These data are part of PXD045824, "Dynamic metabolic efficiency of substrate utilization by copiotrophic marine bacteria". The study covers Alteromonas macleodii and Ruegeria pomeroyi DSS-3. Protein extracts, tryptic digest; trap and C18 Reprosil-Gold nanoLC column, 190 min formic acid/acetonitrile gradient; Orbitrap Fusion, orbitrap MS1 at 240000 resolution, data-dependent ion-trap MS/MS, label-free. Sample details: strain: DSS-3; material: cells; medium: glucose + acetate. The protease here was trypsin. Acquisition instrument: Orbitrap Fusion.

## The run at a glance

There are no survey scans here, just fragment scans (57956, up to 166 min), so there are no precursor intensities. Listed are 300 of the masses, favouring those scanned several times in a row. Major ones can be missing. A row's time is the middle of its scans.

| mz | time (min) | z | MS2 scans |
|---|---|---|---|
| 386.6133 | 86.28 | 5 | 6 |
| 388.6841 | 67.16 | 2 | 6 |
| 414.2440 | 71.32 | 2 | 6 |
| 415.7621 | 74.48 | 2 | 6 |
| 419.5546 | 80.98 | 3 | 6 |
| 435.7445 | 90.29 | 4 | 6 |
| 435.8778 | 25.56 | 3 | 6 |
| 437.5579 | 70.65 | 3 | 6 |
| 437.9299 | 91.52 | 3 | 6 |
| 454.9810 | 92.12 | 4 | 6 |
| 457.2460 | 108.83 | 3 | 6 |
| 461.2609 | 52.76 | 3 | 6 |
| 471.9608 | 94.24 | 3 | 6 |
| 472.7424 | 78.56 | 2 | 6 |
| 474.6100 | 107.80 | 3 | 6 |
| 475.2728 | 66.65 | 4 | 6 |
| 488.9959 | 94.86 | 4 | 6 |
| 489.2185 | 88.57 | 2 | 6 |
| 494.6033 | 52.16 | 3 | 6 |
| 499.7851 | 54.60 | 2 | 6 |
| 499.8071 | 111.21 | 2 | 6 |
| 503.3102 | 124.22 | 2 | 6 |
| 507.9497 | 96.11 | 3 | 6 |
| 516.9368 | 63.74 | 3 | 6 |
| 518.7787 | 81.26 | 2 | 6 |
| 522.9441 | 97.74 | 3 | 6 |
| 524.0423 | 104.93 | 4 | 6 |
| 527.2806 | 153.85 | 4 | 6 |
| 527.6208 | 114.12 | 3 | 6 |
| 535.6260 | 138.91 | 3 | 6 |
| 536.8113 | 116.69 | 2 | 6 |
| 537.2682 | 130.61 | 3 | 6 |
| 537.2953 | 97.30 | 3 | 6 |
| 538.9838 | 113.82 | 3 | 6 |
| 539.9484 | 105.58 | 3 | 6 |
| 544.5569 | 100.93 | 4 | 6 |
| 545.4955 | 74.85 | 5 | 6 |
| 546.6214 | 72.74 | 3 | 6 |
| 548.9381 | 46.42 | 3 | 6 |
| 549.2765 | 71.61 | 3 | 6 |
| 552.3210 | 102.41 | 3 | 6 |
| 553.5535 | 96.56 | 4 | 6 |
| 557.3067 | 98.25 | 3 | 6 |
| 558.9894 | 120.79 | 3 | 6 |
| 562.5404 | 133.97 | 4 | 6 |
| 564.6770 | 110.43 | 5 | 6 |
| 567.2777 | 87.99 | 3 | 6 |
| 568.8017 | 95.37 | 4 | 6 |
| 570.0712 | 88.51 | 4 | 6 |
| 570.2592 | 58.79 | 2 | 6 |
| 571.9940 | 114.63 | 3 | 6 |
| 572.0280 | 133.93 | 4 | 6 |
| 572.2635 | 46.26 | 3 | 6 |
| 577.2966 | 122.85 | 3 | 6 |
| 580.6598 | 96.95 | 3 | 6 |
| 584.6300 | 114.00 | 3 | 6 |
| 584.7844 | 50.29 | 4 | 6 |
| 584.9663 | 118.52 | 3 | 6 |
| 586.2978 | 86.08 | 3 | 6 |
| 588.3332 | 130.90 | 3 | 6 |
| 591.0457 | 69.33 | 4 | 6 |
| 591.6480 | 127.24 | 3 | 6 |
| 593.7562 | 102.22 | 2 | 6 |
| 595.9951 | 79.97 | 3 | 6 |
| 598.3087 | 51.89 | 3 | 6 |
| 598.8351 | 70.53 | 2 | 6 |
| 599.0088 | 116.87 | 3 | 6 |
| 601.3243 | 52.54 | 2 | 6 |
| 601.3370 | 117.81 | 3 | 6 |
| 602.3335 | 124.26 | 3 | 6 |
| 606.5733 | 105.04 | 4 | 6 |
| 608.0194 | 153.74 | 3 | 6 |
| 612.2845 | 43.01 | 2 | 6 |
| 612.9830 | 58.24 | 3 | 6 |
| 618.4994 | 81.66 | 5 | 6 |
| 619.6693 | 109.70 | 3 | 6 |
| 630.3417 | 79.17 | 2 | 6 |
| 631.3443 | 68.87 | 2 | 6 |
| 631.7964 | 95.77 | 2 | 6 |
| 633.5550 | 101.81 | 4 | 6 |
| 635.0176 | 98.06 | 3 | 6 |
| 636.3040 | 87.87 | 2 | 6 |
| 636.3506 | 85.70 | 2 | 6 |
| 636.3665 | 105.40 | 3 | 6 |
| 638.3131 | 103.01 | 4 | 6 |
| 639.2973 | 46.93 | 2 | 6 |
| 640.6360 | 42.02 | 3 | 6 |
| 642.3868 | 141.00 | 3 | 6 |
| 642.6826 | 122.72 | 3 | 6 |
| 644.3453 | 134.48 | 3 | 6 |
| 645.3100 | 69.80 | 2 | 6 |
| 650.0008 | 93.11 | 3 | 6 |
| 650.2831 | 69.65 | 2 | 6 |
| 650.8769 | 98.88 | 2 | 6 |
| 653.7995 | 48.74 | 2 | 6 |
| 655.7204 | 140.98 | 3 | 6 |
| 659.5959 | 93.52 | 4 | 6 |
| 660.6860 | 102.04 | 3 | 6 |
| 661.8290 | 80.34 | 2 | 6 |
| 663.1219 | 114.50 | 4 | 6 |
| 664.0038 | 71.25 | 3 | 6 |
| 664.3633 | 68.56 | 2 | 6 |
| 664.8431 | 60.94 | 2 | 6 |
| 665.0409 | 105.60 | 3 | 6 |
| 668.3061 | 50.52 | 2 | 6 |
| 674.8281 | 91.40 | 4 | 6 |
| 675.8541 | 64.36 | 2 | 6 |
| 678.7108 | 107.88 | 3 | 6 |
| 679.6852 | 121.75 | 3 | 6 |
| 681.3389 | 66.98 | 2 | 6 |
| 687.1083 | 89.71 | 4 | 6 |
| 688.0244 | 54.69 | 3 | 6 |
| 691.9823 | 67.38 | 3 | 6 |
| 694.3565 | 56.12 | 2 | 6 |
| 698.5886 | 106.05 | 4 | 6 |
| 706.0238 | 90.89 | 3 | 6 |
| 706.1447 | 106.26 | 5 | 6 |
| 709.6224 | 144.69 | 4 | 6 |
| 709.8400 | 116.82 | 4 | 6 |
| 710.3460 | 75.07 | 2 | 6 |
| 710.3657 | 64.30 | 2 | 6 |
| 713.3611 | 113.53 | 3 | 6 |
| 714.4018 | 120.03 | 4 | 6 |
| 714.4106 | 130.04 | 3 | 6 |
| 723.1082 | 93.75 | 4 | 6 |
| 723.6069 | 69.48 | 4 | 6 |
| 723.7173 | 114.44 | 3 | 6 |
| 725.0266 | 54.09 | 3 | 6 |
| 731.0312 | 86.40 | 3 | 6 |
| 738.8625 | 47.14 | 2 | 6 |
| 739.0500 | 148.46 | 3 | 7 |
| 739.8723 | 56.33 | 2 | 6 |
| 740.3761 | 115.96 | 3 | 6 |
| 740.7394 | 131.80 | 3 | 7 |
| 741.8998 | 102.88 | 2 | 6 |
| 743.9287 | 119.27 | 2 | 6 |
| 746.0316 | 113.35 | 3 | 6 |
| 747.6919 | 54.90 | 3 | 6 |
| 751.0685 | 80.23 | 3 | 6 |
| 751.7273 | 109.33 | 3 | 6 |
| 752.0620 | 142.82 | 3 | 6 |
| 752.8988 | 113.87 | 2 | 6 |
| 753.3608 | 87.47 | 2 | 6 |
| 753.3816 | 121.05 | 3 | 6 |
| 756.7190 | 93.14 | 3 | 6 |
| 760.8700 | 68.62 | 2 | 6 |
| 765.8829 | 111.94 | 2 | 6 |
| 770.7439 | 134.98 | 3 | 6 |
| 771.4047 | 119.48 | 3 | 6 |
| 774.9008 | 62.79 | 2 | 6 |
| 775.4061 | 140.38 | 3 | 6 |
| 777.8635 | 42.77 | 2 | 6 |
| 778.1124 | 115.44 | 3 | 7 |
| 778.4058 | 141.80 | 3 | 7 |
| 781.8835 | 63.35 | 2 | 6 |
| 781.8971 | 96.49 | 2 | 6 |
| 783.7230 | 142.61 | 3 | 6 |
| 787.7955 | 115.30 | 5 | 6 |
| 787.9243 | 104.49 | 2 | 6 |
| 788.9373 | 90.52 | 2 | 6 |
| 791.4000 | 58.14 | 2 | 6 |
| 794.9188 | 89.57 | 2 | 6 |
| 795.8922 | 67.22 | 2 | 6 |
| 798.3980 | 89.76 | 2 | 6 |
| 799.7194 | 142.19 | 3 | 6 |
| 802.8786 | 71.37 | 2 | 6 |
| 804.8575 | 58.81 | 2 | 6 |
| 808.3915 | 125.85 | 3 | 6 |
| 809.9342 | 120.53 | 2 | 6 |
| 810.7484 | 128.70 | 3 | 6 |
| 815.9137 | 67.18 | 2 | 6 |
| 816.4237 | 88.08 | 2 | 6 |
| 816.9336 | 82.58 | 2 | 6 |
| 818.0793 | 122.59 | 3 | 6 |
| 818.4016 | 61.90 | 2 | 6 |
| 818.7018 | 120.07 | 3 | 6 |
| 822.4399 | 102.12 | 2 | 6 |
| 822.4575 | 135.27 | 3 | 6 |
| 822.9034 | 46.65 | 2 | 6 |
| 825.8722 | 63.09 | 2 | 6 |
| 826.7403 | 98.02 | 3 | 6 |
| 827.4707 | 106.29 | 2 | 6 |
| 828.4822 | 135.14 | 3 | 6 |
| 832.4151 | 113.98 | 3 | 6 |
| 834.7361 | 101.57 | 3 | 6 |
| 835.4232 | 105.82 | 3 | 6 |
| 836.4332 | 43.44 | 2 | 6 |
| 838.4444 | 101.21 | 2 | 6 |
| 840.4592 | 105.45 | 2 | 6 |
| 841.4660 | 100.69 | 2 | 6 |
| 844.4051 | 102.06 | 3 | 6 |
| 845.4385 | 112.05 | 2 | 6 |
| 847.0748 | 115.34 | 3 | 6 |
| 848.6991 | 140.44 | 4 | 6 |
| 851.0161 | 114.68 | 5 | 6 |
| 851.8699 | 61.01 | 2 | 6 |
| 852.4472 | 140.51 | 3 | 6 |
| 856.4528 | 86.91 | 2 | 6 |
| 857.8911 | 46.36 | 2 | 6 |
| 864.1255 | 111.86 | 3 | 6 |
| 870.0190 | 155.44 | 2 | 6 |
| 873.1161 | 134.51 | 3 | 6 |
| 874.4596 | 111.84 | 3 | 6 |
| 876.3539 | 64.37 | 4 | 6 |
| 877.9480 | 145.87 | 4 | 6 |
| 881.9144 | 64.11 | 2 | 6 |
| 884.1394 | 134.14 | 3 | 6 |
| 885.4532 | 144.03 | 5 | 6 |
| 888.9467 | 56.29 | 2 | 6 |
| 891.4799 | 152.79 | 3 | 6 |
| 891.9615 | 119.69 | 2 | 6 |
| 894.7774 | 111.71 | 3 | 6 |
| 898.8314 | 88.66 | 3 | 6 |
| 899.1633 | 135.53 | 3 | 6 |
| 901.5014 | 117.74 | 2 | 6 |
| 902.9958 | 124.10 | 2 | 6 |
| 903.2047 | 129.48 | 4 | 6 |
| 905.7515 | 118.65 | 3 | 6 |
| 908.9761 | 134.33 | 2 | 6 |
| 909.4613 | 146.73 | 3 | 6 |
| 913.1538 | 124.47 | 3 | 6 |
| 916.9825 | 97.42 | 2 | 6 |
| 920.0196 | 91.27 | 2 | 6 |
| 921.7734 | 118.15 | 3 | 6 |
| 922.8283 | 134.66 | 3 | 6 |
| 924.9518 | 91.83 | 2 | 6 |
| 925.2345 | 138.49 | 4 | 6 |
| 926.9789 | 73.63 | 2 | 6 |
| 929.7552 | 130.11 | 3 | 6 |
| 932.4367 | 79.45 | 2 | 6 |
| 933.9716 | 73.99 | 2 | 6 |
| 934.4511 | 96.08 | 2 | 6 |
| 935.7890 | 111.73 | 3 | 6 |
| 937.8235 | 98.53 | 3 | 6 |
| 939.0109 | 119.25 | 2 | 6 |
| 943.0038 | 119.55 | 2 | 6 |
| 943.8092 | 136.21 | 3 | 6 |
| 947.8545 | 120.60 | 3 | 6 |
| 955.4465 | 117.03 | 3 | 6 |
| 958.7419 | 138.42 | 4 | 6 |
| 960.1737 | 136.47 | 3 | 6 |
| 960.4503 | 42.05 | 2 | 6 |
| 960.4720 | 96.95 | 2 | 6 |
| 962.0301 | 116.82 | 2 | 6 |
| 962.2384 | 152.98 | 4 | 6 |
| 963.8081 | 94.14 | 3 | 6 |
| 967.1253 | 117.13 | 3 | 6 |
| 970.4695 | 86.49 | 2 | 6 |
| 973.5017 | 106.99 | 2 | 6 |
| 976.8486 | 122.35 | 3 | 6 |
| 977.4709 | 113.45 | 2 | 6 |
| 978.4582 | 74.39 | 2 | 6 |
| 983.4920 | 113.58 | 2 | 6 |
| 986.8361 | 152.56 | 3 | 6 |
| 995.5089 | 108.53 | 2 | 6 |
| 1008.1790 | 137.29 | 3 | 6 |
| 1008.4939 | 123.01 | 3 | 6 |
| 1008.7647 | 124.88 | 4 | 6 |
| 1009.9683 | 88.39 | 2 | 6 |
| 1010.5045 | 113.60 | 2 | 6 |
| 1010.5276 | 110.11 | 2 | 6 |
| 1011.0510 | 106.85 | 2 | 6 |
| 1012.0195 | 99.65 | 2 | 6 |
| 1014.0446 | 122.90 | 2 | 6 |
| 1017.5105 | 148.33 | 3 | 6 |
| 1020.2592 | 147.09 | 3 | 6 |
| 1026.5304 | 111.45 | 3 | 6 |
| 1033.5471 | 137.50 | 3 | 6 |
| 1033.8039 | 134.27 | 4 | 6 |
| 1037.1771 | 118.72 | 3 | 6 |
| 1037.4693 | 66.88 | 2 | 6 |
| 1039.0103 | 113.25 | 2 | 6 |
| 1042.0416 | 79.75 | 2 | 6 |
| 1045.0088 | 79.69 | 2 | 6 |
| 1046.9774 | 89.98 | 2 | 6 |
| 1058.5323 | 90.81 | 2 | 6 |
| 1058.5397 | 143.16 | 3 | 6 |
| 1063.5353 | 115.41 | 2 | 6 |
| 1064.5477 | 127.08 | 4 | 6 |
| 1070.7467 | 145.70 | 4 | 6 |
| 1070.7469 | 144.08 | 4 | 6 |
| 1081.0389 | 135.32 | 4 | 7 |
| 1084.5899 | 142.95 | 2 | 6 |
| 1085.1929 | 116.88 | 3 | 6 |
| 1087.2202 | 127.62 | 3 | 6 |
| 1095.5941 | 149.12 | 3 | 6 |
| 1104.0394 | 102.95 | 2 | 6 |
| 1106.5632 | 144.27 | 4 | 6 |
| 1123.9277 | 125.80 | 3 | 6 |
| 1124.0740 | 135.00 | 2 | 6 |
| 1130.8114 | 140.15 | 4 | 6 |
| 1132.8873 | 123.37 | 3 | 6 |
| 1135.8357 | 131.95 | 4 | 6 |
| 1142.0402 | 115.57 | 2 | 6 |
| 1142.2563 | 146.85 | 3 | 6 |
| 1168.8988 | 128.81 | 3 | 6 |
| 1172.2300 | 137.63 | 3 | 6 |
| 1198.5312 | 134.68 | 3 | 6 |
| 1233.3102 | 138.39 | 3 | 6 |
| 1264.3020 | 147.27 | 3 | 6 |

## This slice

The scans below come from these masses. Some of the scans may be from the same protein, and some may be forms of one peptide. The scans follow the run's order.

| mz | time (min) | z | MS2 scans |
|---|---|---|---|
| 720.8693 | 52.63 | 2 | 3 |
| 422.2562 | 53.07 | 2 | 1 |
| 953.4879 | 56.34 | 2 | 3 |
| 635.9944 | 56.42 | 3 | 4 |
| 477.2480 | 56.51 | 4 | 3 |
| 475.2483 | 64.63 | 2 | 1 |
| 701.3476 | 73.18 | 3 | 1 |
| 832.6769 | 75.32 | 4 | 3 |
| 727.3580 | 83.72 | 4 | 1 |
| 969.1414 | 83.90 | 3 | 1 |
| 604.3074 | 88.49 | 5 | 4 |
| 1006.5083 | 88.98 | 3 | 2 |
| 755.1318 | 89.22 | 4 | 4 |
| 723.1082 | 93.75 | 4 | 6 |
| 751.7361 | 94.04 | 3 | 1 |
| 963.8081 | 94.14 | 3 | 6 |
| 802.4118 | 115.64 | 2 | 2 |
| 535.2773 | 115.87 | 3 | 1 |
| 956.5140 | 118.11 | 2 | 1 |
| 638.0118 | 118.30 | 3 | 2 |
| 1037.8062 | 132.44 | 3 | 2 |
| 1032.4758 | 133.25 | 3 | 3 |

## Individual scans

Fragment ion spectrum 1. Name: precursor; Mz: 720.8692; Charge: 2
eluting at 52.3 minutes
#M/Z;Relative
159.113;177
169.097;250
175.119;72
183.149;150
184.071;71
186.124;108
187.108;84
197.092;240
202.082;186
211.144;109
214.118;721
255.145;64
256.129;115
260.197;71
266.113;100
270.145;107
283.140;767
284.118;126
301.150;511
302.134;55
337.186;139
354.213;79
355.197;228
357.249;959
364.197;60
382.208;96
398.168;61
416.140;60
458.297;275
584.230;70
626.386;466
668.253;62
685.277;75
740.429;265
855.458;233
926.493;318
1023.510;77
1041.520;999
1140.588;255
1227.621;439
Fragment matches: 260.197 [y2 +IK]; 357.249 [y3 +P]; 458.297 [y4 +T]; 626.386 [y6 +PA]; 740.429 [y7 +N]; 855.458 [y8 +D]; 926.493 [y9 +A]; 1041.520 [y10 +D]; 1140.588 [y11 +V]; 1227.621 [y12 +S]; 214.118 [b2 +VN]; 301.150 [b3 +S]; 1023.510 [y10-H2O]; 197.092 [b2-NH3]; 283.140 [b3-H2O]; 382.208 [b4-H2O]; 186.124 [a2]; 159.113 [int SV-CO]; 169.097 [int PA]; 183.149 [int PI-CO]; 184.071 [int NS-H2O]; 187.108 [int SV]; 202.082 [int NS]; 211.144 [int PI]; 270.145 [int PAT]; 302.134 [int SVD]; 398.168 [int ADNP]; 416.140 [int DADN]
Rank 1: VNSVDADNPATPIK
How sure: 99%

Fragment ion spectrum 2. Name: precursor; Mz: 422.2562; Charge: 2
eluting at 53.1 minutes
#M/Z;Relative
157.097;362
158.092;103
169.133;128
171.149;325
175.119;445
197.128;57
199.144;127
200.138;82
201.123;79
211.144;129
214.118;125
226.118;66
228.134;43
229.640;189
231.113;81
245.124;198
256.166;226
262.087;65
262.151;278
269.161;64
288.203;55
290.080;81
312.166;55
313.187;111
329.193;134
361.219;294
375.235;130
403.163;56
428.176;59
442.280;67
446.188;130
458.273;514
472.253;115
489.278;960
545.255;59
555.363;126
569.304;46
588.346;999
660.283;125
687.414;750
Fragment matches: 175.119 [y1 +R]; 262.151 [y2 +S]; 375.235 [y3 +I]; 489.278 [y4 +N]; 588.346 [y5 +V]; 687.414 [y6 +V]; 157.097 [b2 +GV]; 256.166 [b3 +V]; 158.092 [y1-NH3]; 245.124 [y2-NH3]; 472.253 [y4-NH3]; 171.149 [int VV-CO]; 199.144 [int VV]; 200.138 [int NI-CO]; 201.123 [int IS]; 214.118 [int VN]; 228.134 [int NI]; 313.187 [int VVN]
Rank 1: GVVVNISR
How sure: 99%

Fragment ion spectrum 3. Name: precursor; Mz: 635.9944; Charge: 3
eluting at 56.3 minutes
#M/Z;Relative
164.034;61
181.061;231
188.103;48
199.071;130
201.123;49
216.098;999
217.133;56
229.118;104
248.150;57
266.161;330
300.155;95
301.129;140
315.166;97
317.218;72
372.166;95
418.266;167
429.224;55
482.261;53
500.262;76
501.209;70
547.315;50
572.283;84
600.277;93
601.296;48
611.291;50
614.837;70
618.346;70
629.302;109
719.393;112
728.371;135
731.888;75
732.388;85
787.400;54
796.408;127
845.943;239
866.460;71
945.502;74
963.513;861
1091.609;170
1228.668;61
Fragment matches: 317.218 [y3 +GIK]; 418.266 [y4 +T]; 618.346 [y6 +AE]; 719.393 [y7 +T]; 866.460 [y8 +F]; 963.513 [y9 +P]; 482.261 [y9^2]; 1091.609 [y10 +K]; 1228.668 [y11 +H]; 614.837 [y11^2]; 731.888 [y13^2 +AY]; 796.408 [y14^2 +E]; 845.943 [y15^2 +V]; 216.098 [b2 +SQ]; 315.166 [b3 +V]; 201.123 [y4-NH3^2]; 945.502 [y9-H2O]; 787.400 [y14-H2O^2]; 199.071 [b2-NH3]; 188.103 [a2]; 229.118 [int VE]; 266.161 [int HK]; 300.155 [int VEA]; 301.129 [int YH]; 372.166 [int AYH]; 429.224 [int YHK]; 500.262 [int AYHK]; 501.209 [int EAYH]; 732.388 [y13^2 M+1]
Rank 1: SQVEAYHKPFTAETGIK
How sure: 99%

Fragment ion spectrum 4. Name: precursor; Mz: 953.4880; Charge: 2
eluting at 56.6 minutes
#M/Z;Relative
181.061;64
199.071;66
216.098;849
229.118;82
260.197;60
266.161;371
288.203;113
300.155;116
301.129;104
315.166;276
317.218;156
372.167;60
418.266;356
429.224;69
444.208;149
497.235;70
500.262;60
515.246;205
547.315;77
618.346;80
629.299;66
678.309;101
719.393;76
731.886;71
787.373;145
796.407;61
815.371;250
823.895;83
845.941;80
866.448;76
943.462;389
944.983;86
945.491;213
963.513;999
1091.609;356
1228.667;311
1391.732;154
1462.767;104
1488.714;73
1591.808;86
Same neutral mass as scan 3, in a different charge state and at about the same time. Recurring here: that scan's y6, y7, y9, y10, y11, y13^2, y14^2 and y15^2.
Fragment matches: 260.197 [y2 +IK]; 317.218 [y3 +G]; 418.266 [y4 +T]; 618.346 [y6 +AE]; 719.393 [y7 +T]; 963.513 [y9 +PF]; 1091.609 [y10 +K]; 1228.667 [y11 +H]; 1391.732 [y12 +Y]; 1462.767 [y13 +A]; 731.886 [y13^2]; 1591.808 [y14 +E]; 796.407 [y14^2]; 845.941 [y15^2 +V]; 216.098 [b2 +SQ]; 315.166 [b3 +V]; 444.208 [b4 +E]; 515.246 [b5 +A]; 678.309 [b6 +Y]; 815.371 [b7 +H]; 943.462 [b8 +K]; 1488.714 [b13]; 823.895 [b15^2 +TG]; 199.071 [b2-NH3]; 497.235 [b5-H2O]; 787.373 [a7]; 944.983 [parent-NH3^2]; 229.118 [int VE]; 266.161 [int HK]; 300.155 [int VEA]; 301.129 [int YH]; 372.167 [int AYH]; 429.224 [int YHK]; 500.262 [int AYHK]
Rank 1: SQVEAYHKPFTAETGIK
How sure: 99%

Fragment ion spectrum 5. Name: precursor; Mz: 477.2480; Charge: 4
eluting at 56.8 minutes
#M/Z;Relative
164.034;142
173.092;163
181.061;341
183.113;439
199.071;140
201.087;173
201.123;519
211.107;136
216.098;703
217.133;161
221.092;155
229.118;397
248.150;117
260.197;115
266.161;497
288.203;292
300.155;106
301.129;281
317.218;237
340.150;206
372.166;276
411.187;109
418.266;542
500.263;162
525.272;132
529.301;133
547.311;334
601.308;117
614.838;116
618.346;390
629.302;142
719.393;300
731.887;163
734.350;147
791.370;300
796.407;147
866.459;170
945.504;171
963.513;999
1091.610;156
Same neutral mass as scan 4, at another charge and at about the same time. Recurring here: scan 4's y3, y4, y6, y7, y9, y10, y13^2 and y14^2.
Fragment matches: 260.197 [y2 +IK]; 317.218 [y3 +G]; 418.266 [y4 +T]; 547.311 [y5 +E]; 618.346 [y6 +A]; 719.393 [y7 +T]; 866.459 [y8 +F]; 963.513 [y9 +P]; 1091.610 [y10 +K]; 614.838 [y11^2 +H]; 731.887 [y13^2 +AY]; 796.407 [y14^2 +E]; 216.098 [b2 +SQ]; 201.123 [y4-NH3^2]; 529.301 [y5-H2O]; 945.504 [y9-H2O]; 199.071 [b2-NH3]; 173.092 [int TA]; 201.087 [int EA]; 211.107 [int VE-H2O]; 229.118 [int VE]; 266.161 [int HK]; 300.155 [int VEA]; 301.129 [int YH]; 372.166 [int AYH]; 500.263 [int AYHK]
Rank 1: SQVEAYHKPFTAETGIK
How sure: 99%

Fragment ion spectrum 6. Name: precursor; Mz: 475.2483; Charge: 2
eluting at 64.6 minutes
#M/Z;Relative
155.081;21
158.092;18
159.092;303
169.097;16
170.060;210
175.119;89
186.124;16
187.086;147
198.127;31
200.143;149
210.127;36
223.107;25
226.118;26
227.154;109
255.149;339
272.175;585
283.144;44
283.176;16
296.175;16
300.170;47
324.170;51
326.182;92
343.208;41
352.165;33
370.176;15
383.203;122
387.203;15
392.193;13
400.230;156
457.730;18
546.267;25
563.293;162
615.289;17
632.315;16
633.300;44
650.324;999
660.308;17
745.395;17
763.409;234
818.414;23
Fragment matches: 175.119 [y1 +R]; 343.208 [y3 +PA]; 400.230 [y4 +G]; 563.293 [y5 +Y]; 650.324 [y6 +S]; 763.409 [y7 +I]; 300.170 [b2 +WI]; 387.203 [b3 +S]; 158.092 [y1-NH3]; 326.182 [y3-NH3]; 383.203 [y4-NH3]; 546.267 [y5-NH3]; 632.315 [y6-H2O]; 633.300 [y6-NH3]; 745.395 [y7-H2O]; 272.175 [a2]; 155.081 [int GP]; 169.097 [int PA]; 226.118 [int GPA]; 159.092 [W immonium]
Rank 1: WISYGPAR
How sure: 99%

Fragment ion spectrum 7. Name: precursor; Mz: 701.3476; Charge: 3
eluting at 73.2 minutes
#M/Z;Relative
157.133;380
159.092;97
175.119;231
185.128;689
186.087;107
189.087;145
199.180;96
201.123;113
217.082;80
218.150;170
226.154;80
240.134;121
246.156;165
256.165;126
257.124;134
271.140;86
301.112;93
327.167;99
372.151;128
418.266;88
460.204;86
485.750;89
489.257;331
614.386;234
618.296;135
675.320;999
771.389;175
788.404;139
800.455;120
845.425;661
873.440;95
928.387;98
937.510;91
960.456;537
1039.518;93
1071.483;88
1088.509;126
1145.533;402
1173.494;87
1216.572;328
Fragment matches: 218.150 [y2 +AK]; 418.266 [y4 +SL]; 614.386 [y6 +PV]; 800.455 [y8 +AD]; 937.510 [y9 +H]; 771.389 [y14^2]; 217.082 [b2 +SE]; 460.204 [b4 +KD]; 201.123 [y2-NH3]; 327.167 [b3-H2O]; 189.087 [a2]; 159.092 [W immonium]
Rank 1: SEKDTPGWTYHADPVSLAK
How sure: 90%
Likely interfering peptide: LAAGQDGIGEGWAR (2+), giving 175.119 [y1]; 185.128 [b2]; 246.156 [y2]; 256.165 [b3]; 489.257 [y4]; 618.296 [y5]; 675.320 [y6]; 788.404 [y7]; 845.425 [y8]; 960.456 [y9]; 1088.509 [y10]; 1145.533 [y11]; 1216.572 [y12]

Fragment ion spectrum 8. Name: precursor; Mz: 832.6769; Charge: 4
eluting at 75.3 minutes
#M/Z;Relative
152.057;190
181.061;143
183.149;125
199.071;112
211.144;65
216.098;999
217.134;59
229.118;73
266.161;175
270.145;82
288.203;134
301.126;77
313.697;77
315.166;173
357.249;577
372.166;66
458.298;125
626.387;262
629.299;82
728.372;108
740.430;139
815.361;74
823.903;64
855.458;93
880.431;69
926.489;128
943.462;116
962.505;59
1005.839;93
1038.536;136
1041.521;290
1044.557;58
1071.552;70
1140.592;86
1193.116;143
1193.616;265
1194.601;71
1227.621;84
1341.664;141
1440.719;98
Compared with scan 4, the neutral mass is about 1421.72 Da heavier. The peaks in common include that scan's b2, b3, b7 and b8.
Fragment matches: 357.249 [y3 +PIK]; 458.298 [y4 +T]; 626.387 [y6 +PA]; 313.697 [y6^2]; 740.430 [y7 +N]; 855.458 [y8 +D]; 926.489 [y9 +A]; 1041.521 [y10 +D]; 1140.592 [y11 +V]; 1227.621 [y12 +S]; 1341.664 [y13 +N]; 1440.719 [y14 +V]; 1193.116 [y23^2]; 216.098 [b2 +SQ]; 315.166 [b3 +V]; 815.361 [b7]; 943.462 [b8 +K]; 880.431 [b16^2]; 199.071 [b2-NH3]; 183.149 [int PI-CO]; 211.144 [int PI]; 229.118 [int VE]; 266.161 [int HK]; 270.145 [int PAT]; 372.166 [int AYH]; 1193.616 [y23^2 M+1]
Rank 1: SQVEAYHKPFTAETGIKVNSVDADNPATPIK
How sure: 99%

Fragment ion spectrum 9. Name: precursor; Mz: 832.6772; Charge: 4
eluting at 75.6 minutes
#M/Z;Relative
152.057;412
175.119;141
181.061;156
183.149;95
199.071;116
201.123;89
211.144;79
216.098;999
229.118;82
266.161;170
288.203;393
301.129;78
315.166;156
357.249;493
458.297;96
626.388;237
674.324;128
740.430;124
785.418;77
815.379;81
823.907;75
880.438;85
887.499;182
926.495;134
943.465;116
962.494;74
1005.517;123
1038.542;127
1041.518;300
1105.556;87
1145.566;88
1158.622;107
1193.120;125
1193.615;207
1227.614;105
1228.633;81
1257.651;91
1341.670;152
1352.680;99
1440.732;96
Same precursor as scan 8 and at about the same time. Recurring here: scan 8's y6, y7, y9, y10, y12, y13, y14 and y23^2.
Fragment matches: 357.249 [y3 +PIK]; 458.297 [y4 +T]; 626.388 [y6 +PA]; 740.430 [y7 +N]; 926.495 [y9 +AD]; 1041.518 [y10 +D]; 1227.614 [y12 +SV]; 1341.670 [y13 +N]; 1440.732 [y14 +V]; 1193.120 [y23^2]; 216.098 [b2 +SQ]; 315.166 [b3 +V]; 943.465 [b8]; 880.438 [b16^2]; 199.071 [b2-NH3]; 183.149 [int PI-CO]; 201.123 [int VE-CO]; 211.144 [int PI]; 229.118 [int VE]; 266.161 [int HK]; 301.129 [int YH]; 1193.615 [y23^2 M+1]
Rank 1: SQVEAYHKPFTAETGIKVNSVDADNPATPIK
How sure: 99%

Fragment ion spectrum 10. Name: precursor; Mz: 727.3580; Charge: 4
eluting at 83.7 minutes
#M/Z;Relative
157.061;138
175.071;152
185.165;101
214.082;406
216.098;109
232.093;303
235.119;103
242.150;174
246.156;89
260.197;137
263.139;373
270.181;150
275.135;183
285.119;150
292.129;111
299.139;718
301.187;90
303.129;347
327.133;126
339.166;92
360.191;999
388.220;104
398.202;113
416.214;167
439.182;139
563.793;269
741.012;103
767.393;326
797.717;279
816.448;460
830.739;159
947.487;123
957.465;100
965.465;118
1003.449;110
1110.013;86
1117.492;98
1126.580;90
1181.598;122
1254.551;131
Fragment matches: 260.197 [y2 +LK]; 816.448 [y8]; 947.487 [y9 +M]; 1181.598 [y11 +PH]; 965.465 [y18^2]; 741.012 [y20^3 +YQ]; 797.717 [y22^3 +GL]; 830.739 [y23^3 +V]; 175.071 [b2 +SS]; 232.093 [b3 +G]; 303.129 [b4 +A]; 416.214 [b5 +L]; 157.061 [b2-H2O]; 214.082 [b3-H2O]; 285.119 [b4-H2O]; 398.202 [b5-H2O]; 275.135 [a4]; 388.220 [a5]; 216.098 [int SGA]; 235.119 [int PH]; 242.150 [int GAL]; 270.181 [int LVG]; 292.129 [int YQ]
Rank 1: SSGALVGLYQDGKTEM[Oxidation]APHMPTSEAALK as its M+1 isotope
How sure: 90%

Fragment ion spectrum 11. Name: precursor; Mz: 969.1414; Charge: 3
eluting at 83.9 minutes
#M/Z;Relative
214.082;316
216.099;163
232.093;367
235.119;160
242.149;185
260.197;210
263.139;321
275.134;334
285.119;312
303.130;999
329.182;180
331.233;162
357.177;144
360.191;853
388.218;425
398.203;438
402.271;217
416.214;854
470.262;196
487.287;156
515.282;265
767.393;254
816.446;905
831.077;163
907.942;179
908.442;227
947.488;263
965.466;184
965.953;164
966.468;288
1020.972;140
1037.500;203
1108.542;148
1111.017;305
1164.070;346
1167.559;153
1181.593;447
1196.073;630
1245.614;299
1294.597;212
Fragment matches: 260.197 [y2 +LK]; 331.233 [y3 +A]; 402.271 [y4 +A]; 816.446 [y8]; 947.488 [y9 +M]; 1181.593 [y11 +PH]; 907.942 [y17^2]; 1111.017 [y20^2 +YQD]; 1167.559 [y21^2 +L]; 1196.073 [y22^2 +G]; 1245.614 [y23^2 +V]; 232.093 [b3 +SSG]; 303.130 [b4 +A]; 416.214 [b5 +L]; 515.282 [b6 +V]; 1020.972 [y19-NH3^2]; 1164.070 [y22-CH4SO^2]; 214.082 [b3-H2O]; 285.119 [b4-H2O]; 398.203 [b5-H2O]; 275.134 [a4]; 388.218 [a5]; 487.287 [a6]; 216.099 [int SGA]; 235.119 [int PH]; 242.149 [int GAL]; 329.182 [int SGAL]; 908.442 [y17^2 M+1]
Rank 1: SSGALVGLYQDGKTEM[Oxidation]APHMPTSEAALK
How sure: 99%
Likely interfering peptide: YPQSSVQVIGHTDSDGEAAYNQGLSER (3+), giving 966.468 [y8]; 1037.500 [y9]; 1108.542 [y10]; 1294.597 [y12]

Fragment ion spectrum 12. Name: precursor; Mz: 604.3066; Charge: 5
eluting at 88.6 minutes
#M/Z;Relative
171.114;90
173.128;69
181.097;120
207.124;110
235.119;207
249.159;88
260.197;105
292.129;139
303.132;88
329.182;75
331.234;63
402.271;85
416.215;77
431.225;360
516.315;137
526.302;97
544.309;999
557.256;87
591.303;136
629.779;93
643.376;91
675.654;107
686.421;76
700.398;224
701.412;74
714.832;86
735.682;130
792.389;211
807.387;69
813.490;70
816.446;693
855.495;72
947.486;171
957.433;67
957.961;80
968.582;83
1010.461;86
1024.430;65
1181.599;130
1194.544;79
Against scan 11, the neutral mass is about 112.09 Da heavier. Recurring here: scan 11's y2, y3, y4, y8, y9 and y11.
Fragment matches: 260.197 [y2 +LK]; 331.234 [y3 +A]; 402.271 [y4 +A]; 816.446 [y8]; 947.486 [y9 +M]; 1181.599 [y11 +PH]; 591.303 [y11^2]; 807.387 [y15^2]; 735.682 [y20^3]; 792.389 [y22^3 +GL]; 431.225 [b5]; 544.309 [b6 +L]; 643.376 [b7 +V]; 700.398 [b8 +G]; 813.490 [b9 +L]; 526.302 [b6-H2O]; 516.315 [a6]; 171.114 [int GL]; 207.124 [int PH-CO]; 235.119 [int PH]; 292.129 [int YQ]; 303.132 [int SSGA]; 329.182 [int SGAL]; 416.215 [int GKTE]; 557.256 [int PTSEAA]
Rank 1: KSSGALVGLYQDGKTEMAPHMPTSEAALK
How sure: 90%

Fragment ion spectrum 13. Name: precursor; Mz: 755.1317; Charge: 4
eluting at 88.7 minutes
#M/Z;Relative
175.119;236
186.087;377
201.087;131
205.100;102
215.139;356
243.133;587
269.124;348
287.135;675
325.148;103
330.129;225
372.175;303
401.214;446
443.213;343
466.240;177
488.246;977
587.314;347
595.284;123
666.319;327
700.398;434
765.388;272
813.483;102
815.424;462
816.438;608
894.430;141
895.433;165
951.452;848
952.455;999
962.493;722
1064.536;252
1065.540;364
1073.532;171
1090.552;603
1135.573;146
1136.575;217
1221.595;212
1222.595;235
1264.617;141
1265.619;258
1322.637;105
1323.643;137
The same neutral mass as scan 12, at another charge and at about the same time. Recurring here: scan 12's b8, b9 and y8.
Fragment matches: 816.438 [y8]; 700.398 [b8]; 813.483 [b9 +L]
Rank 1: KSSGALVGLYQDGKTEMAPHMPTSEAALK
How sure: 60%
Not ruled out: other (confidence 40%)

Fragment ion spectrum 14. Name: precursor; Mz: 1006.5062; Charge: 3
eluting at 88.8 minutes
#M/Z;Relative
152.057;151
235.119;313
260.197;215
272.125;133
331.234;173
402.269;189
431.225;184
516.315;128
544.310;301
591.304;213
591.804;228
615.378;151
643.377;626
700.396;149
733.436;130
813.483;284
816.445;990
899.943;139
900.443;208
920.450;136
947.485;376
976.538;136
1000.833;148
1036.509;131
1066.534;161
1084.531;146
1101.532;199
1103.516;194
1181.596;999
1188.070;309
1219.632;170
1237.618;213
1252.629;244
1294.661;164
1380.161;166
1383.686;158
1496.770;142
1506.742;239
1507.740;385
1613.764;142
The same neutral mass as scan 12, at another charge and at about the same time. The peaks in common include scan 12's b9, y2, y3, y4, y8, y9, y11 and y11^2.
Fragment matches: 260.197 [y2 +LK]; 331.234 [y3 +A]; 402.269 [y4 +A]; 816.445 [y8]; 947.485 [y9 +M]; 1084.531 [y10 +H]; 1181.596 [y11 +P]; 591.304 [y11^2]; 1252.629 [y12 +A]; 1383.686 [y13 +M]; 1613.764 [y15 +TE]; 899.943 [y17^2 +GK]; 1188.070 [y22^2]; 1237.618 [y23^2 +V]; 431.225 [b5]; 544.310 [b6 +L]; 643.377 [b7 +V]; 700.396 [b8 +G]; 813.483 [b9 +L]; 976.538 [b10 +Y]; 1219.632 [b12 +QD]; 1101.532 [b21^2]; 1066.534 [y10-H2O]; 516.315 [a6]; 615.378 [a7]; 1000.833 [parent-NH3^3]; 235.119 [int PH]; 272.125 [int EAA]; 591.804 [y11^2 M+1]; 900.443 [y17^2 M+1]
Rank 1: KSSGALVGLYQDGKTEMAPHMPTSEAALK
How sure: 99%

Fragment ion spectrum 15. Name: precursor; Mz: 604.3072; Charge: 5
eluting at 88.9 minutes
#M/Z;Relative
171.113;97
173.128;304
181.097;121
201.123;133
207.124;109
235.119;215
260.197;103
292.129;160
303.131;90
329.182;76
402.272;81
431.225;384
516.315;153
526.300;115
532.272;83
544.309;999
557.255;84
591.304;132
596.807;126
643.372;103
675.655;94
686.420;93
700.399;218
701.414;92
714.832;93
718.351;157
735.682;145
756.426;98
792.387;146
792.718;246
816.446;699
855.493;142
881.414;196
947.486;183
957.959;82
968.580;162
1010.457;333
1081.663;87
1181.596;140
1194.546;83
The same neutral mass as scan 14, in a different charge state and at about the same time. Recurring here: scan 14's b7, b8, y2, y4, y8, y9, y11 and y11^2.
Fragment matches: 260.197 [y2 +LK]; 402.272 [y4 +AA]; 816.446 [y8]; 947.486 [y9 +M]; 1181.596 [y11 +PH]; 591.304 [y11^2]; 735.682 [y20^3]; 792.387 [y22^3 +GL]; 431.225 [b5]; 544.309 [b6 +L]; 643.372 [b7 +V]; 700.399 [b8 +G]; 526.300 [b6-H2O]; 516.315 [a6]; 171.113 [int GL]; 207.124 [int PH-CO]; 235.119 [int PH]; 292.129 [int YQ]; 303.131 [int SSGA]; 329.182 [int SGAL]; 557.255 [int PTSEAA]; 792.718 [y22^3 M+1]
Rank 1: KSSGALVGLYQDGKTEMAPHMPTSEAALK
How sure: 90%

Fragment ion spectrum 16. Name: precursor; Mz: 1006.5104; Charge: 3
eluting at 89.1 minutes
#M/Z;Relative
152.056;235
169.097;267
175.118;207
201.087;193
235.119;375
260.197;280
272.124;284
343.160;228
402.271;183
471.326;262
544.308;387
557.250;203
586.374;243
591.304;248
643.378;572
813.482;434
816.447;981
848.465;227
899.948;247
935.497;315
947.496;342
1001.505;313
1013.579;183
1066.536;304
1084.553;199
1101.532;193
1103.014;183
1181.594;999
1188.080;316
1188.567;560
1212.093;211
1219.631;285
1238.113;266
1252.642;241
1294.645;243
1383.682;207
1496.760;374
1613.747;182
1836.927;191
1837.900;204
The same neutral mass as scan 15, at another charge and at about the same time. Shared peaks include scan 15's b6, b7, y2, y4, y8, y9, y11 and y11^2.
Fragment matches: 260.197 [y2 +LK]; 402.271 [y4 +AA]; 816.447 [y8]; 947.496 [y9 +M]; 1084.553 [y10 +H]; 1181.594 [y11 +P]; 591.304 [y11^2]; 1252.642 [y12 +A]; 1383.682 [y13 +M]; 1613.747 [y15 +TE]; 899.948 [y17^2 +GK]; 1103.014 [y20^2 +YQD]; 1188.080 [y22^2 +GL]; 544.308 [b6]; 643.378 [b7 +V]; 813.482 [b9 +GL]; 1219.631 [b12 +YQD]; 1836.927 [b18]; 1101.532 [b21^2 +PHM]; 1066.536 [y10-H2O]; 343.160 [b4-NH3]; 169.097 [int AP]; 201.087 [int EA]; 235.119 [int PH]; 272.124 [int EAA]
Rank 1: KSSGALVGLYQDGKTEMAPHMPTSEAALK
How sure: 90%

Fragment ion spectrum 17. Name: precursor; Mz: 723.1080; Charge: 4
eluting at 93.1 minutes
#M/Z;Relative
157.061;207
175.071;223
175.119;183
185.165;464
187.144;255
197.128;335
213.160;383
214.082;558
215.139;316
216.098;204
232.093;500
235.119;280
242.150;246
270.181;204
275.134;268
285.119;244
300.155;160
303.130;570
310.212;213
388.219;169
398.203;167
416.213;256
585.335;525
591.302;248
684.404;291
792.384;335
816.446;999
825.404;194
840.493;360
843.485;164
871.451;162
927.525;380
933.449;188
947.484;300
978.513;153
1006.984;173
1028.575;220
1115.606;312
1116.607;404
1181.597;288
Relative to scan 11, the neutral mass is about 16.00 Da lighter. Shared peaks include that scan's b3, b4, b5, y8, y9 and y11.
Fragment matches: 816.446 [y8]; 947.484 [y9 +M]; 1181.597 [y11 +PH]; 591.302 [y11^2]; 792.384 [y22^3]; 825.404 [y23^3 +V]; 175.071 [b2 +SS]; 232.093 [b3 +G]; 303.130 [b4 +A]; 416.213 [b5 +L]; 157.061 [b2-H2O]; 214.082 [b3-H2O]; 285.119 [b4-H2O]; 398.203 [b5-H2O]; 275.134 [a4]; 388.219 [a5]; 185.165 [int LV-CO]; 213.160 [int LV]; 216.098 [int SGA]; 235.119 [int PH]; 242.150 [int GAL]; 270.181 [int LVG]
Rank 1: SSGALVGLYQDGKTEMAPHMPTSEAALK
How sure: 90%

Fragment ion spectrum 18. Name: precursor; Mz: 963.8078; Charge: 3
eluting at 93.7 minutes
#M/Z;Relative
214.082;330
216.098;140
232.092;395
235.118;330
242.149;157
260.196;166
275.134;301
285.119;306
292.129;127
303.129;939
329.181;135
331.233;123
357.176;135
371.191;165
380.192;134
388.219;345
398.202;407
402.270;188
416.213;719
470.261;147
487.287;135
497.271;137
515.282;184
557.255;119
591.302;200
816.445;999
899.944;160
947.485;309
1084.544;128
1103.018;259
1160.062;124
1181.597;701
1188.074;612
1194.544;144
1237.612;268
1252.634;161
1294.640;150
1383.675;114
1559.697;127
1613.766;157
The same neutral mass as scan 17, in a different charge state. The peaks in common include scan 17's b3, b4, b5, y8, y9, y11 and y11^2.
Fragment matches: 260.196 [y2 +LK]; 331.233 [y3 +A]; 402.270 [y4 +A]; 816.445 [y8]; 947.485 [y9 +M]; 1084.544 [y10 +H]; 1181.597 [y11 +P]; 591.302 [y11^2]; 1252.634 [y12 +A]; 1383.675 [y13 +M]; 1613.766 [y15 +TE]; 899.944 [y17^2 +GK]; 1103.018 [y20^2 +YQD]; 1188.074 [y22^2 +GL]; 1237.612 [y23^2 +V]; 232.092 [b3 +SSG]; 303.129 [b4 +A]; 416.213 [b5 +L]; 515.282 [b6 +V]; 214.082 [b3-H2O]; 285.119 [b4-H2O]; 398.202 [b5-H2O]; 497.271 [b6-H2O]; 275.134 [a4]; 388.219 [a5]; 487.287 [a6]; 216.098 [int SGA]; 235.118 [int PH]; 242.149 [int GAL]; 292.129 [int YQ]; 329.181 [int SGAL]; 557.255 [int PTSEAA]
Rank 1: SSGALVGLYQDGKTEMAPHMPTSEAALK
How sure: 99%

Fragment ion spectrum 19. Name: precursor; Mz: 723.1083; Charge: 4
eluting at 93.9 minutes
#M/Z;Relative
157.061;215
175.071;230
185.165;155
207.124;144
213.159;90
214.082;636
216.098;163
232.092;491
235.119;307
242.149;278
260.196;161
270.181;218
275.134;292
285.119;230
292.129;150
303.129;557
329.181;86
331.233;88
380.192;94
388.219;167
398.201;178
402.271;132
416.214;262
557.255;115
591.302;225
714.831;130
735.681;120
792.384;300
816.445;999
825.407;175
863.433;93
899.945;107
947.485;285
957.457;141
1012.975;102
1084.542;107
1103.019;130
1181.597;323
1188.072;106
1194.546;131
The same precursor as scan 17. The peaks in common include that scan's b4, b5, y8, y9, y11, y11^2, y22^3 and y23^3.
Fragment matches: 260.196 [y2 +LK]; 331.233 [y3 +A]; 402.271 [y4 +A]; 816.445 [y8]; 947.485 [y9 +M]; 1084.542 [y10 +H]; 1181.597 [y11 +P]; 591.302 [y11^2]; 899.945 [y17^2]; 957.457 [y18^2 +D]; 1103.019 [y20^2 +YQ]; 735.681 [y20^3]; 1188.072 [y22^2 +GL]; 792.384 [y22^3]; 825.407 [y23^3 +V]; 175.071 [b2 +SS]; 232.092 [b3 +G]; 303.129 [b4 +A]; 416.214 [b5 +L]; 1012.975 [y19-NH3^2]; 157.061 [b2-H2O]; 214.082 [b3-H2O]; 285.119 [b4-H2O]; 398.201 [b5-H2O]; 275.134 [a4]; 388.219 [a5]; 185.165 [int LV-CO]; 207.124 [int PH-CO]; 213.159 [int LV]; 216.098 [int SGA]; 235.119 [int PH]; 242.149 [int GAL]; 270.181 [int LVG]; 292.129 [int YQ]; 329.181 [int SGAL]; 557.255 [int PTSEAA]
Rank 1: SSGALVGLYQDGKTEMAPHMPTSEAALK
How sure: 99%

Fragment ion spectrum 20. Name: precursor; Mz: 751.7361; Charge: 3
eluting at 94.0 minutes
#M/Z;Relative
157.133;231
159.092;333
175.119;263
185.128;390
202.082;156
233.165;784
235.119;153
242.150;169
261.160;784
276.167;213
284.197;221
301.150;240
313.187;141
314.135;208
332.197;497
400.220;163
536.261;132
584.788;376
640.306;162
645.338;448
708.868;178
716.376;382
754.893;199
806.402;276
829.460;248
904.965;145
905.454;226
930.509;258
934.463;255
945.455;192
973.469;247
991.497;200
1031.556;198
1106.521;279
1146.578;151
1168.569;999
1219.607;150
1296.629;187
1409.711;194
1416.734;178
Fragment matches: 175.119 [y1 +R]; 276.167 [y2 +T]; 806.402 [y8]; 934.463 [y9 +Q]; 536.261 [y10^2 +H]; 1168.569 [y11 +P]; 584.788 [y11^2]; 1296.629 [y12 +Q]; 1409.711 [y13 +L]; 754.893 [y14^2 +V]; 904.965 [y17^2 +SNV]; 261.160 [b2 +FL]; 332.197 [b3 +A]; 640.306 [y12-NH3^2]; 233.165 [a2]; 157.133 [int LA-CO]; 185.128 [int LA]; 202.082 [int SN]; 235.119 [int PH]; 301.150 [int SNV]; 313.187 [int NVV]; 400.220 [int SNVV]
Rank 1: FLALSNVVLQPHQGSGTVETR
How sure: 99%
Likely interfering peptide: GALNDTTLAPMLER (2+), giving 242.150 [b3]; 645.338 [y5]; 716.376 [y6]; 829.460 [y7]; 930.509 [y8]; 1031.556 [y9]; 1146.578 [y10]

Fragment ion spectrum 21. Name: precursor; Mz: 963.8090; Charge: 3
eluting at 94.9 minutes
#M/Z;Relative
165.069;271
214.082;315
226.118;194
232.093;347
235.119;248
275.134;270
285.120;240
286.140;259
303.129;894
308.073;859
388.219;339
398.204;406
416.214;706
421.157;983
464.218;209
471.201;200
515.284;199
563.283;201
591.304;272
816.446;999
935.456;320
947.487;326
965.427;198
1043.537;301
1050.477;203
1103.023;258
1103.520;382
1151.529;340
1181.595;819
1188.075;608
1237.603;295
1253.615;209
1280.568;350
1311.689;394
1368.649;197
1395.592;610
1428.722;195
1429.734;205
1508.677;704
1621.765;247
The same neutral mass as scan 19, at another charge. Shared peaks include that scan's b4, b5, y8, y9, y11, y11^2, y20^2 and y22^2.
Fragment matches: 816.446 [y8]; 947.487 [y9 +M]; 1181.595 [y11 +PH]; 591.304 [y11^2]; 1103.023 [y20^2]; 1188.075 [y22^2 +GL]; 1237.603 [y23^2 +V]; 232.093 [b3 +SSG]; 303.129 [b4 +A]; 416.214 [b5 +L]; 515.284 [b6 +V]; 214.082 [b3-H2O]; 285.120 [b4-H2O]; 398.204 [b5-H2O]; 275.134 [a4]; 388.219 [a5]; 235.119 [int PH]; 286.140 [int PTS]; 1103.520 [y20^2 M+1]
Rank 1: SSGALVGLYQDGKTEMAPHMPTSEAALK
How sure: 90%

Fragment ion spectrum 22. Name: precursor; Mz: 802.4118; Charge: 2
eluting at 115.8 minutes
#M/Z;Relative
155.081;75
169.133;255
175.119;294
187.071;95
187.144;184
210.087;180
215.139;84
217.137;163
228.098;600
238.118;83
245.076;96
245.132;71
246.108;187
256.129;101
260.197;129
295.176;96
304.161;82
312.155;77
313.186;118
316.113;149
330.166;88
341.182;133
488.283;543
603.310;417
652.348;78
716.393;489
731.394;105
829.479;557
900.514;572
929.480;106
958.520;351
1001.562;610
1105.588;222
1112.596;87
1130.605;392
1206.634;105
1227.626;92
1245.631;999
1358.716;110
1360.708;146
Fragment matches: 175.119 [y1 +R]; 304.161 [y2 +E]; 488.283 [y4 +AL]; 603.310 [y5 +D]; 716.393 [y6 +L]; 829.479 [y7 +L]; 900.514 [y8 +A]; 1001.562 [y9 +T]; 1130.605 [y10 +E]; 1245.631 [y11 +D]; 1358.716 [y12 +I]; 246.108 [b3 +GST]; 1112.596 [y10-H2O]; 1227.626 [y11-H2O]; 228.098 [b3-H2O]; 341.182 [b4-H2O]; 187.071 [int DA]; 187.144 [int TI-CO]; 215.139 [int TI]; 245.076 [int DE]; 312.155 [int TID-H2O]; 330.166 [int TID]
Rank 1: GSTIDETALLDALER
How sure: 99%

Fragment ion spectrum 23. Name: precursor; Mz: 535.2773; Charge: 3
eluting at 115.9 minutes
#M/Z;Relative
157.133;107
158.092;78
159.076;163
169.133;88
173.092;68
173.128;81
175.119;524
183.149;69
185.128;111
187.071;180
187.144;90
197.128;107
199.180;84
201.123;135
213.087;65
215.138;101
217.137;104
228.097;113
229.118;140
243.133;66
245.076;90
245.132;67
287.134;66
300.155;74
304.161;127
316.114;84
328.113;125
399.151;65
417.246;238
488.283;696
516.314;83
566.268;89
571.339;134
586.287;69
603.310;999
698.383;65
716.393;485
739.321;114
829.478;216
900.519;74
Same neutral mass as scan 22, at another charge and at about the same time. Shared peaks include scan 22's y1, y2, y4, y5, y6, y7 and y8.
Fragment matches: 175.119 [y1 +R]; 304.161 [y2 +E]; 417.246 [y3 +L]; 488.283 [y4 +A]; 603.310 [y5 +D]; 716.393 [y6 +L]; 829.478 [y7 +L]; 900.519 [y8 +A]; 158.092 [y1-NH3]; 287.134 [y2-NH3]; 586.287 [y5-NH3]; 698.383 [y6-H2O]; 228.097 [b3-H2O]; 157.133 [int AL-CO]; 159.076 [int DA-CO]; 173.092 [int TA]; 185.128 [int AL]; 187.071 [int DA]; 187.144 [int TI-CO]; 197.128 [int TI-H2O]; 201.123 [int ID-CO]; 215.138 [int TI]; 229.118 [int ID]; 243.133 [int LE]; 245.076 [int DE]; 300.155 [int LDA]
Rank 1: GSTIDETALLDALER
How sure: 99%

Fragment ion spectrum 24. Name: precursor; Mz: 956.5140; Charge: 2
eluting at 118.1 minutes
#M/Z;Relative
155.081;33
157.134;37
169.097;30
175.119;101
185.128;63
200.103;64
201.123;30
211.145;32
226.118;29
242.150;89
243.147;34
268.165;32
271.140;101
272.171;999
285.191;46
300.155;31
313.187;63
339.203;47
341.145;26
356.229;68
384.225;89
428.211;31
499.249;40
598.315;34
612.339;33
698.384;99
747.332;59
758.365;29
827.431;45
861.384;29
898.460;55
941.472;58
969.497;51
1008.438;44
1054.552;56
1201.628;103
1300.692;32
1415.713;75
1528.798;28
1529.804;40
Fragment matches: 175.119 [y1 +R]; 272.171 [y2 +P]; 698.384 [y6]; 827.431 [y7 +E]; 941.472 [y8 +N]; 1054.552 [y9 +L]; 1201.628 [y10 +F]; 1300.692 [y11 +V]; 1415.713 [y12 +D]; 1528.798 [y13 +L]; 185.128 [b2 +IA]; 242.150 [b3 +G]; 313.187 [b4 +A]; 384.225 [b5 +A]; 612.339 [b7 +LD]; 157.134 [a2]; 285.191 [a4]; 356.229 [a5]; 200.103 [int AGA]; 271.140 [int AGAA]; 300.155 [int ALD]; 341.145 [int NEP]; 1529.804 [y13 M+1]
Rank 1: IAGAALDVFLNEPTIDPR
How sure: 99%

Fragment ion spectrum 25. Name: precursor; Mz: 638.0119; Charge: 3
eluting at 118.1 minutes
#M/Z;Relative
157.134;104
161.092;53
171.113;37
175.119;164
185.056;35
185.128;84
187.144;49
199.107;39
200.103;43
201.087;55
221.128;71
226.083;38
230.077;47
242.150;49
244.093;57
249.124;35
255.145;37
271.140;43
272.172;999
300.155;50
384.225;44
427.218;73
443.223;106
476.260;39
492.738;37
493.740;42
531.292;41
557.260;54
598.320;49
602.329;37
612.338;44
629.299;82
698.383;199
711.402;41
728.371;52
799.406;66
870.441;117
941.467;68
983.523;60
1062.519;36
The same neutral mass as scan 24, at another charge and at about the same time. Shared peaks include scan 24's b2, b3, b5, b7, y1, y2, y6 and y8.
Fragment matches: 175.119 [y1 +R]; 272.172 [y2 +P]; 698.383 [y6]; 941.467 [y8 +NE]; 185.128 [b2 +IA]; 242.150 [b3 +G]; 384.225 [b5 +AA]; 612.338 [b7 +LD]; 711.402 [b8 +V]; 255.145 [y2-NH3]; 157.134 [a2]; 171.113 [int PT-CO]; 199.107 [int PT]; 200.103 [int AGA]; 226.083 [int NE-H2O]; 244.093 [int NE]; 271.140 [int AGAA]; 300.155 [int ALD]; 427.218 [int PTID]
Rank 1: IAGAALDVFLNEPTIDPR
How sure: 99%

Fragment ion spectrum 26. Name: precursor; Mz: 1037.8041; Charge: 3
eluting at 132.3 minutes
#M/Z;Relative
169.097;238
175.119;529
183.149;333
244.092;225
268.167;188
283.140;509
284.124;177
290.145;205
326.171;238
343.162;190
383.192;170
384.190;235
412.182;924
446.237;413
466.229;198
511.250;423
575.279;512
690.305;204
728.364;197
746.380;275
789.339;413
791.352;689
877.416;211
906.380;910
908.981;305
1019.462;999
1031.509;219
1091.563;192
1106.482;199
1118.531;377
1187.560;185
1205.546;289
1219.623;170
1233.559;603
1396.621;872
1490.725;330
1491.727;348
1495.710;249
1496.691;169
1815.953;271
Fragment matches: 175.119 [y1 +R]; 290.145 [y2 +D]; 446.237 [y4 +GV]; 575.279 [y5 +E]; 690.305 [y6 +D]; 791.352 [y7 +T]; 906.380 [y8 +D]; 1019.462 [y9 +L]; 1118.531 [y10 +V]; 1233.559 [y11 +D]; 1396.621 [y12 +Y]; 746.380 [b7]; 877.416 [b8 +M]; 1106.482 [b11 +GDG]; 1205.546 [b12 +V]; 268.167 [b3-H2O]; 728.364 [b7-H2O]; 169.097 [int PA]; 244.092 [int NE]; 283.140 [int PAN]; 343.162 [int NEV]; 412.182 [int PANE]; 511.250 [int PANEV]
Rank 1: ATLEM[Oxidation]ALMGDGVPANEVYDVLDTDEGVDR
How sure: 98%

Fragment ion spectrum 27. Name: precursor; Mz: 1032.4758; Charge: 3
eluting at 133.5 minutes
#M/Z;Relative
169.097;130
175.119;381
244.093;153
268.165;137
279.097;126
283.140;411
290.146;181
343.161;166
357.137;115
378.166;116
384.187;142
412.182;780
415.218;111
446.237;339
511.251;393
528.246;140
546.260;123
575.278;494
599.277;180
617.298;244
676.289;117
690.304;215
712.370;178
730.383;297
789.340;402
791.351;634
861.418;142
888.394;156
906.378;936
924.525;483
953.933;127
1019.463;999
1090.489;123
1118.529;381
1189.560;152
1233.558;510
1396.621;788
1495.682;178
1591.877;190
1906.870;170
Against scan 26, the neutral mass is about 15.98 Da lighter. Recurring here: that scan's y5, y6, y7, y8, y9, y10, y11 and y12. Shifted by that mass: that scan's b7 to 730.383, b8 to 861.418, b11 to 1090.489, b12 to 1189.560.
Fragment matches: 175.119 [y1 +R]; 290.146 [y2 +D]; 446.237 [y4 +GV]; 575.278 [y5 +E]; 690.304 [y6 +D]; 791.351 [y7 +T]; 906.378 [y8 +D]; 1019.463 [y9 +L]; 1118.529 [y10 +V]; 1233.558 [y11 +D]; 1396.621 [y12 +Y]; 1495.682 [y13 +V]; 1906.870 [y17]; 953.933 [y17^2]; 415.218 [b4]; 546.260 [b5 +M]; 617.298 [b6 +A]; 730.383 [b7 +L]; 861.418 [b8 +M]; 1090.489 [b11 +GDG]; 1189.560 [b12 +V]; 268.165 [b3-H2O]; 528.246 [b5-H2O]; 712.370 [b7-H2O]; 169.097 [int PA]; 244.093 [int NE]; 279.097 [int YD]; 283.140 [int PAN]; 343.161 [int NEV]; 378.166 [int VYD]; 412.182 [int PANE]; 511.251 [int PANEV]
Rank 1: ATLEMALMGDGVPANEVYDVLDTDEGVDR
How sure: 99%

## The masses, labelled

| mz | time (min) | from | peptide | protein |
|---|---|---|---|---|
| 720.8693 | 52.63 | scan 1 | VNSVDADNPATPIK | Polyamine ABC trasnporter, periplasmic polyamine-binding protein (Q5LMT9) |
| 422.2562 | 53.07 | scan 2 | GVVVNISR | D-isomer specific 2-hydroxyacid dehydrogenase family protein (Q5LQR6) |
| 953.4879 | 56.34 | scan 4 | SQVEAYHKPFTAETGIK | Polyamine ABC trasnporter, periplasmic polyamine-binding protein (Q5LMT9) |
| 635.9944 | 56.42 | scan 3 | SQVEAYHKPFTAETGIK | Polyamine ABC trasnporter, periplasmic polyamine-binding protein (Q5LMT9) |
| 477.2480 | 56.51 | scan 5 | SQVEAYHKPFTAETGIK | Polyamine ABC trasnporter, periplasmic polyamine-binding protein (Q5LMT9) |
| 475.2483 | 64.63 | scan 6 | WISYGPAR | Polyamine ABC trasnporter, periplasmic polyamine-binding protein (Q5LMT9) |
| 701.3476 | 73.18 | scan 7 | SEKDTPGWTYHADPVSLAK | D-isomer specific 2-hydroxyacid dehydrogenase family protein (Q5LQR6) |
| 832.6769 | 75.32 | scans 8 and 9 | SQVEAYHKPFTAETGIKVNSVDADNPATPIK | Polyamine ABC trasnporter, periplasmic polyamine-binding protein (Q5LMT9) |
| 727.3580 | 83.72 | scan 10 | SSGALVGLYQDGKTEM[Oxidation]APHMPTSEAALK as its M+1 isotope | Polyamine ABC trasnporter, periplasmic polyamine-binding protein (Q5LMT9) |
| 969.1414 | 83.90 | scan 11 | SSGALVGLYQDGKTEM[Oxidation]APHMPTSEAALK | Polyamine ABC trasnporter, periplasmic polyamine-binding protein (Q5LMT9) |
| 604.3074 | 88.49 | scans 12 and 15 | KSSGALVGLYQDGKTEMAPHMPTSEAALK | Polyamine ABC trasnporter, periplasmic polyamine-binding protein (Q5LMT9) |
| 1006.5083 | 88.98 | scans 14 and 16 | KSSGALVGLYQDGKTEMAPHMPTSEAALK | Polyamine ABC trasnporter, periplasmic polyamine-binding protein (Q5LMT9) |
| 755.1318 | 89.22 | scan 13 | KSSGALVGLYQDGKTEMAPHMPTSEAALK (uncertain) | Polyamine ABC trasnporter, periplasmic polyamine-binding protein (Q5LMT9), if the peptide is right |
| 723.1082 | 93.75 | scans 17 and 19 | SSGALVGLYQDGKTEMAPHMPTSEAALK | Polyamine ABC trasnporter, periplasmic polyamine-binding protein (Q5LMT9) |
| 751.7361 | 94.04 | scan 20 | FLALSNVVLQPHQGSGTVETR | D-isomer specific 2-hydroxyacid dehydrogenase family protein (Q5LQR6) |
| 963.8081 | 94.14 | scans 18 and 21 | SSGALVGLYQDGKTEMAPHMPTSEAALK | Polyamine ABC trasnporter, periplasmic polyamine-binding protein (Q5LMT9) |
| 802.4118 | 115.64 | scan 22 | GSTIDETALLDALER | D-isomer specific 2-hydroxyacid dehydrogenase family protein (Q5LQR6) |
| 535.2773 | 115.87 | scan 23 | GSTIDETALLDALER | D-isomer specific 2-hydroxyacid dehydrogenase family protein (Q5LQR6) |
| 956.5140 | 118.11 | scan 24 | IAGAALDVFLNEPTIDPR | D-isomer specific 2-hydroxyacid dehydrogenase family protein (Q5LQR6) |
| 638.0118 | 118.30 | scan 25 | IAGAALDVFLNEPTIDPR | D-isomer specific 2-hydroxyacid dehydrogenase family protein (Q5LQR6) |
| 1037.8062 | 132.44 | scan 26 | ATLEM[Oxidation]ALMGDGVPANEVYDVLDTDEGVDR | Polyamine ABC trasnporter, periplasmic polyamine-binding protein (Q5LMT9) |
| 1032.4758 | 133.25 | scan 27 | ATLEMALMGDGVPANEVYDVLDTDEGVDR | Polyamine ABC trasnporter, periplasmic polyamine-binding protein (Q5LMT9) |

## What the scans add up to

- Scans 1, 3, 4, 5, 6, 8, 9, 10, 11, 12, 14, 15, 16, 17, 18, 19, 21, 26 and 27: 7 peptides of Polyamine ABC trasnporter, periplasmic polyamine-binding protein (SPO3473, Q5LMT9). These scans cover residues 36-66, 170-198 and 294-330 of its 357 residues. Scan 13 may belong here too.
- Scans 2, 7, 20, 22, 23, 24 and 25: 5 peptides of D-isomer specific 2-hydroxyacid dehydrogenase family protein (SPO2422, Q5LQR6). These scans cover residues 174-192, 223-245 and 248-286 of its 313 residues.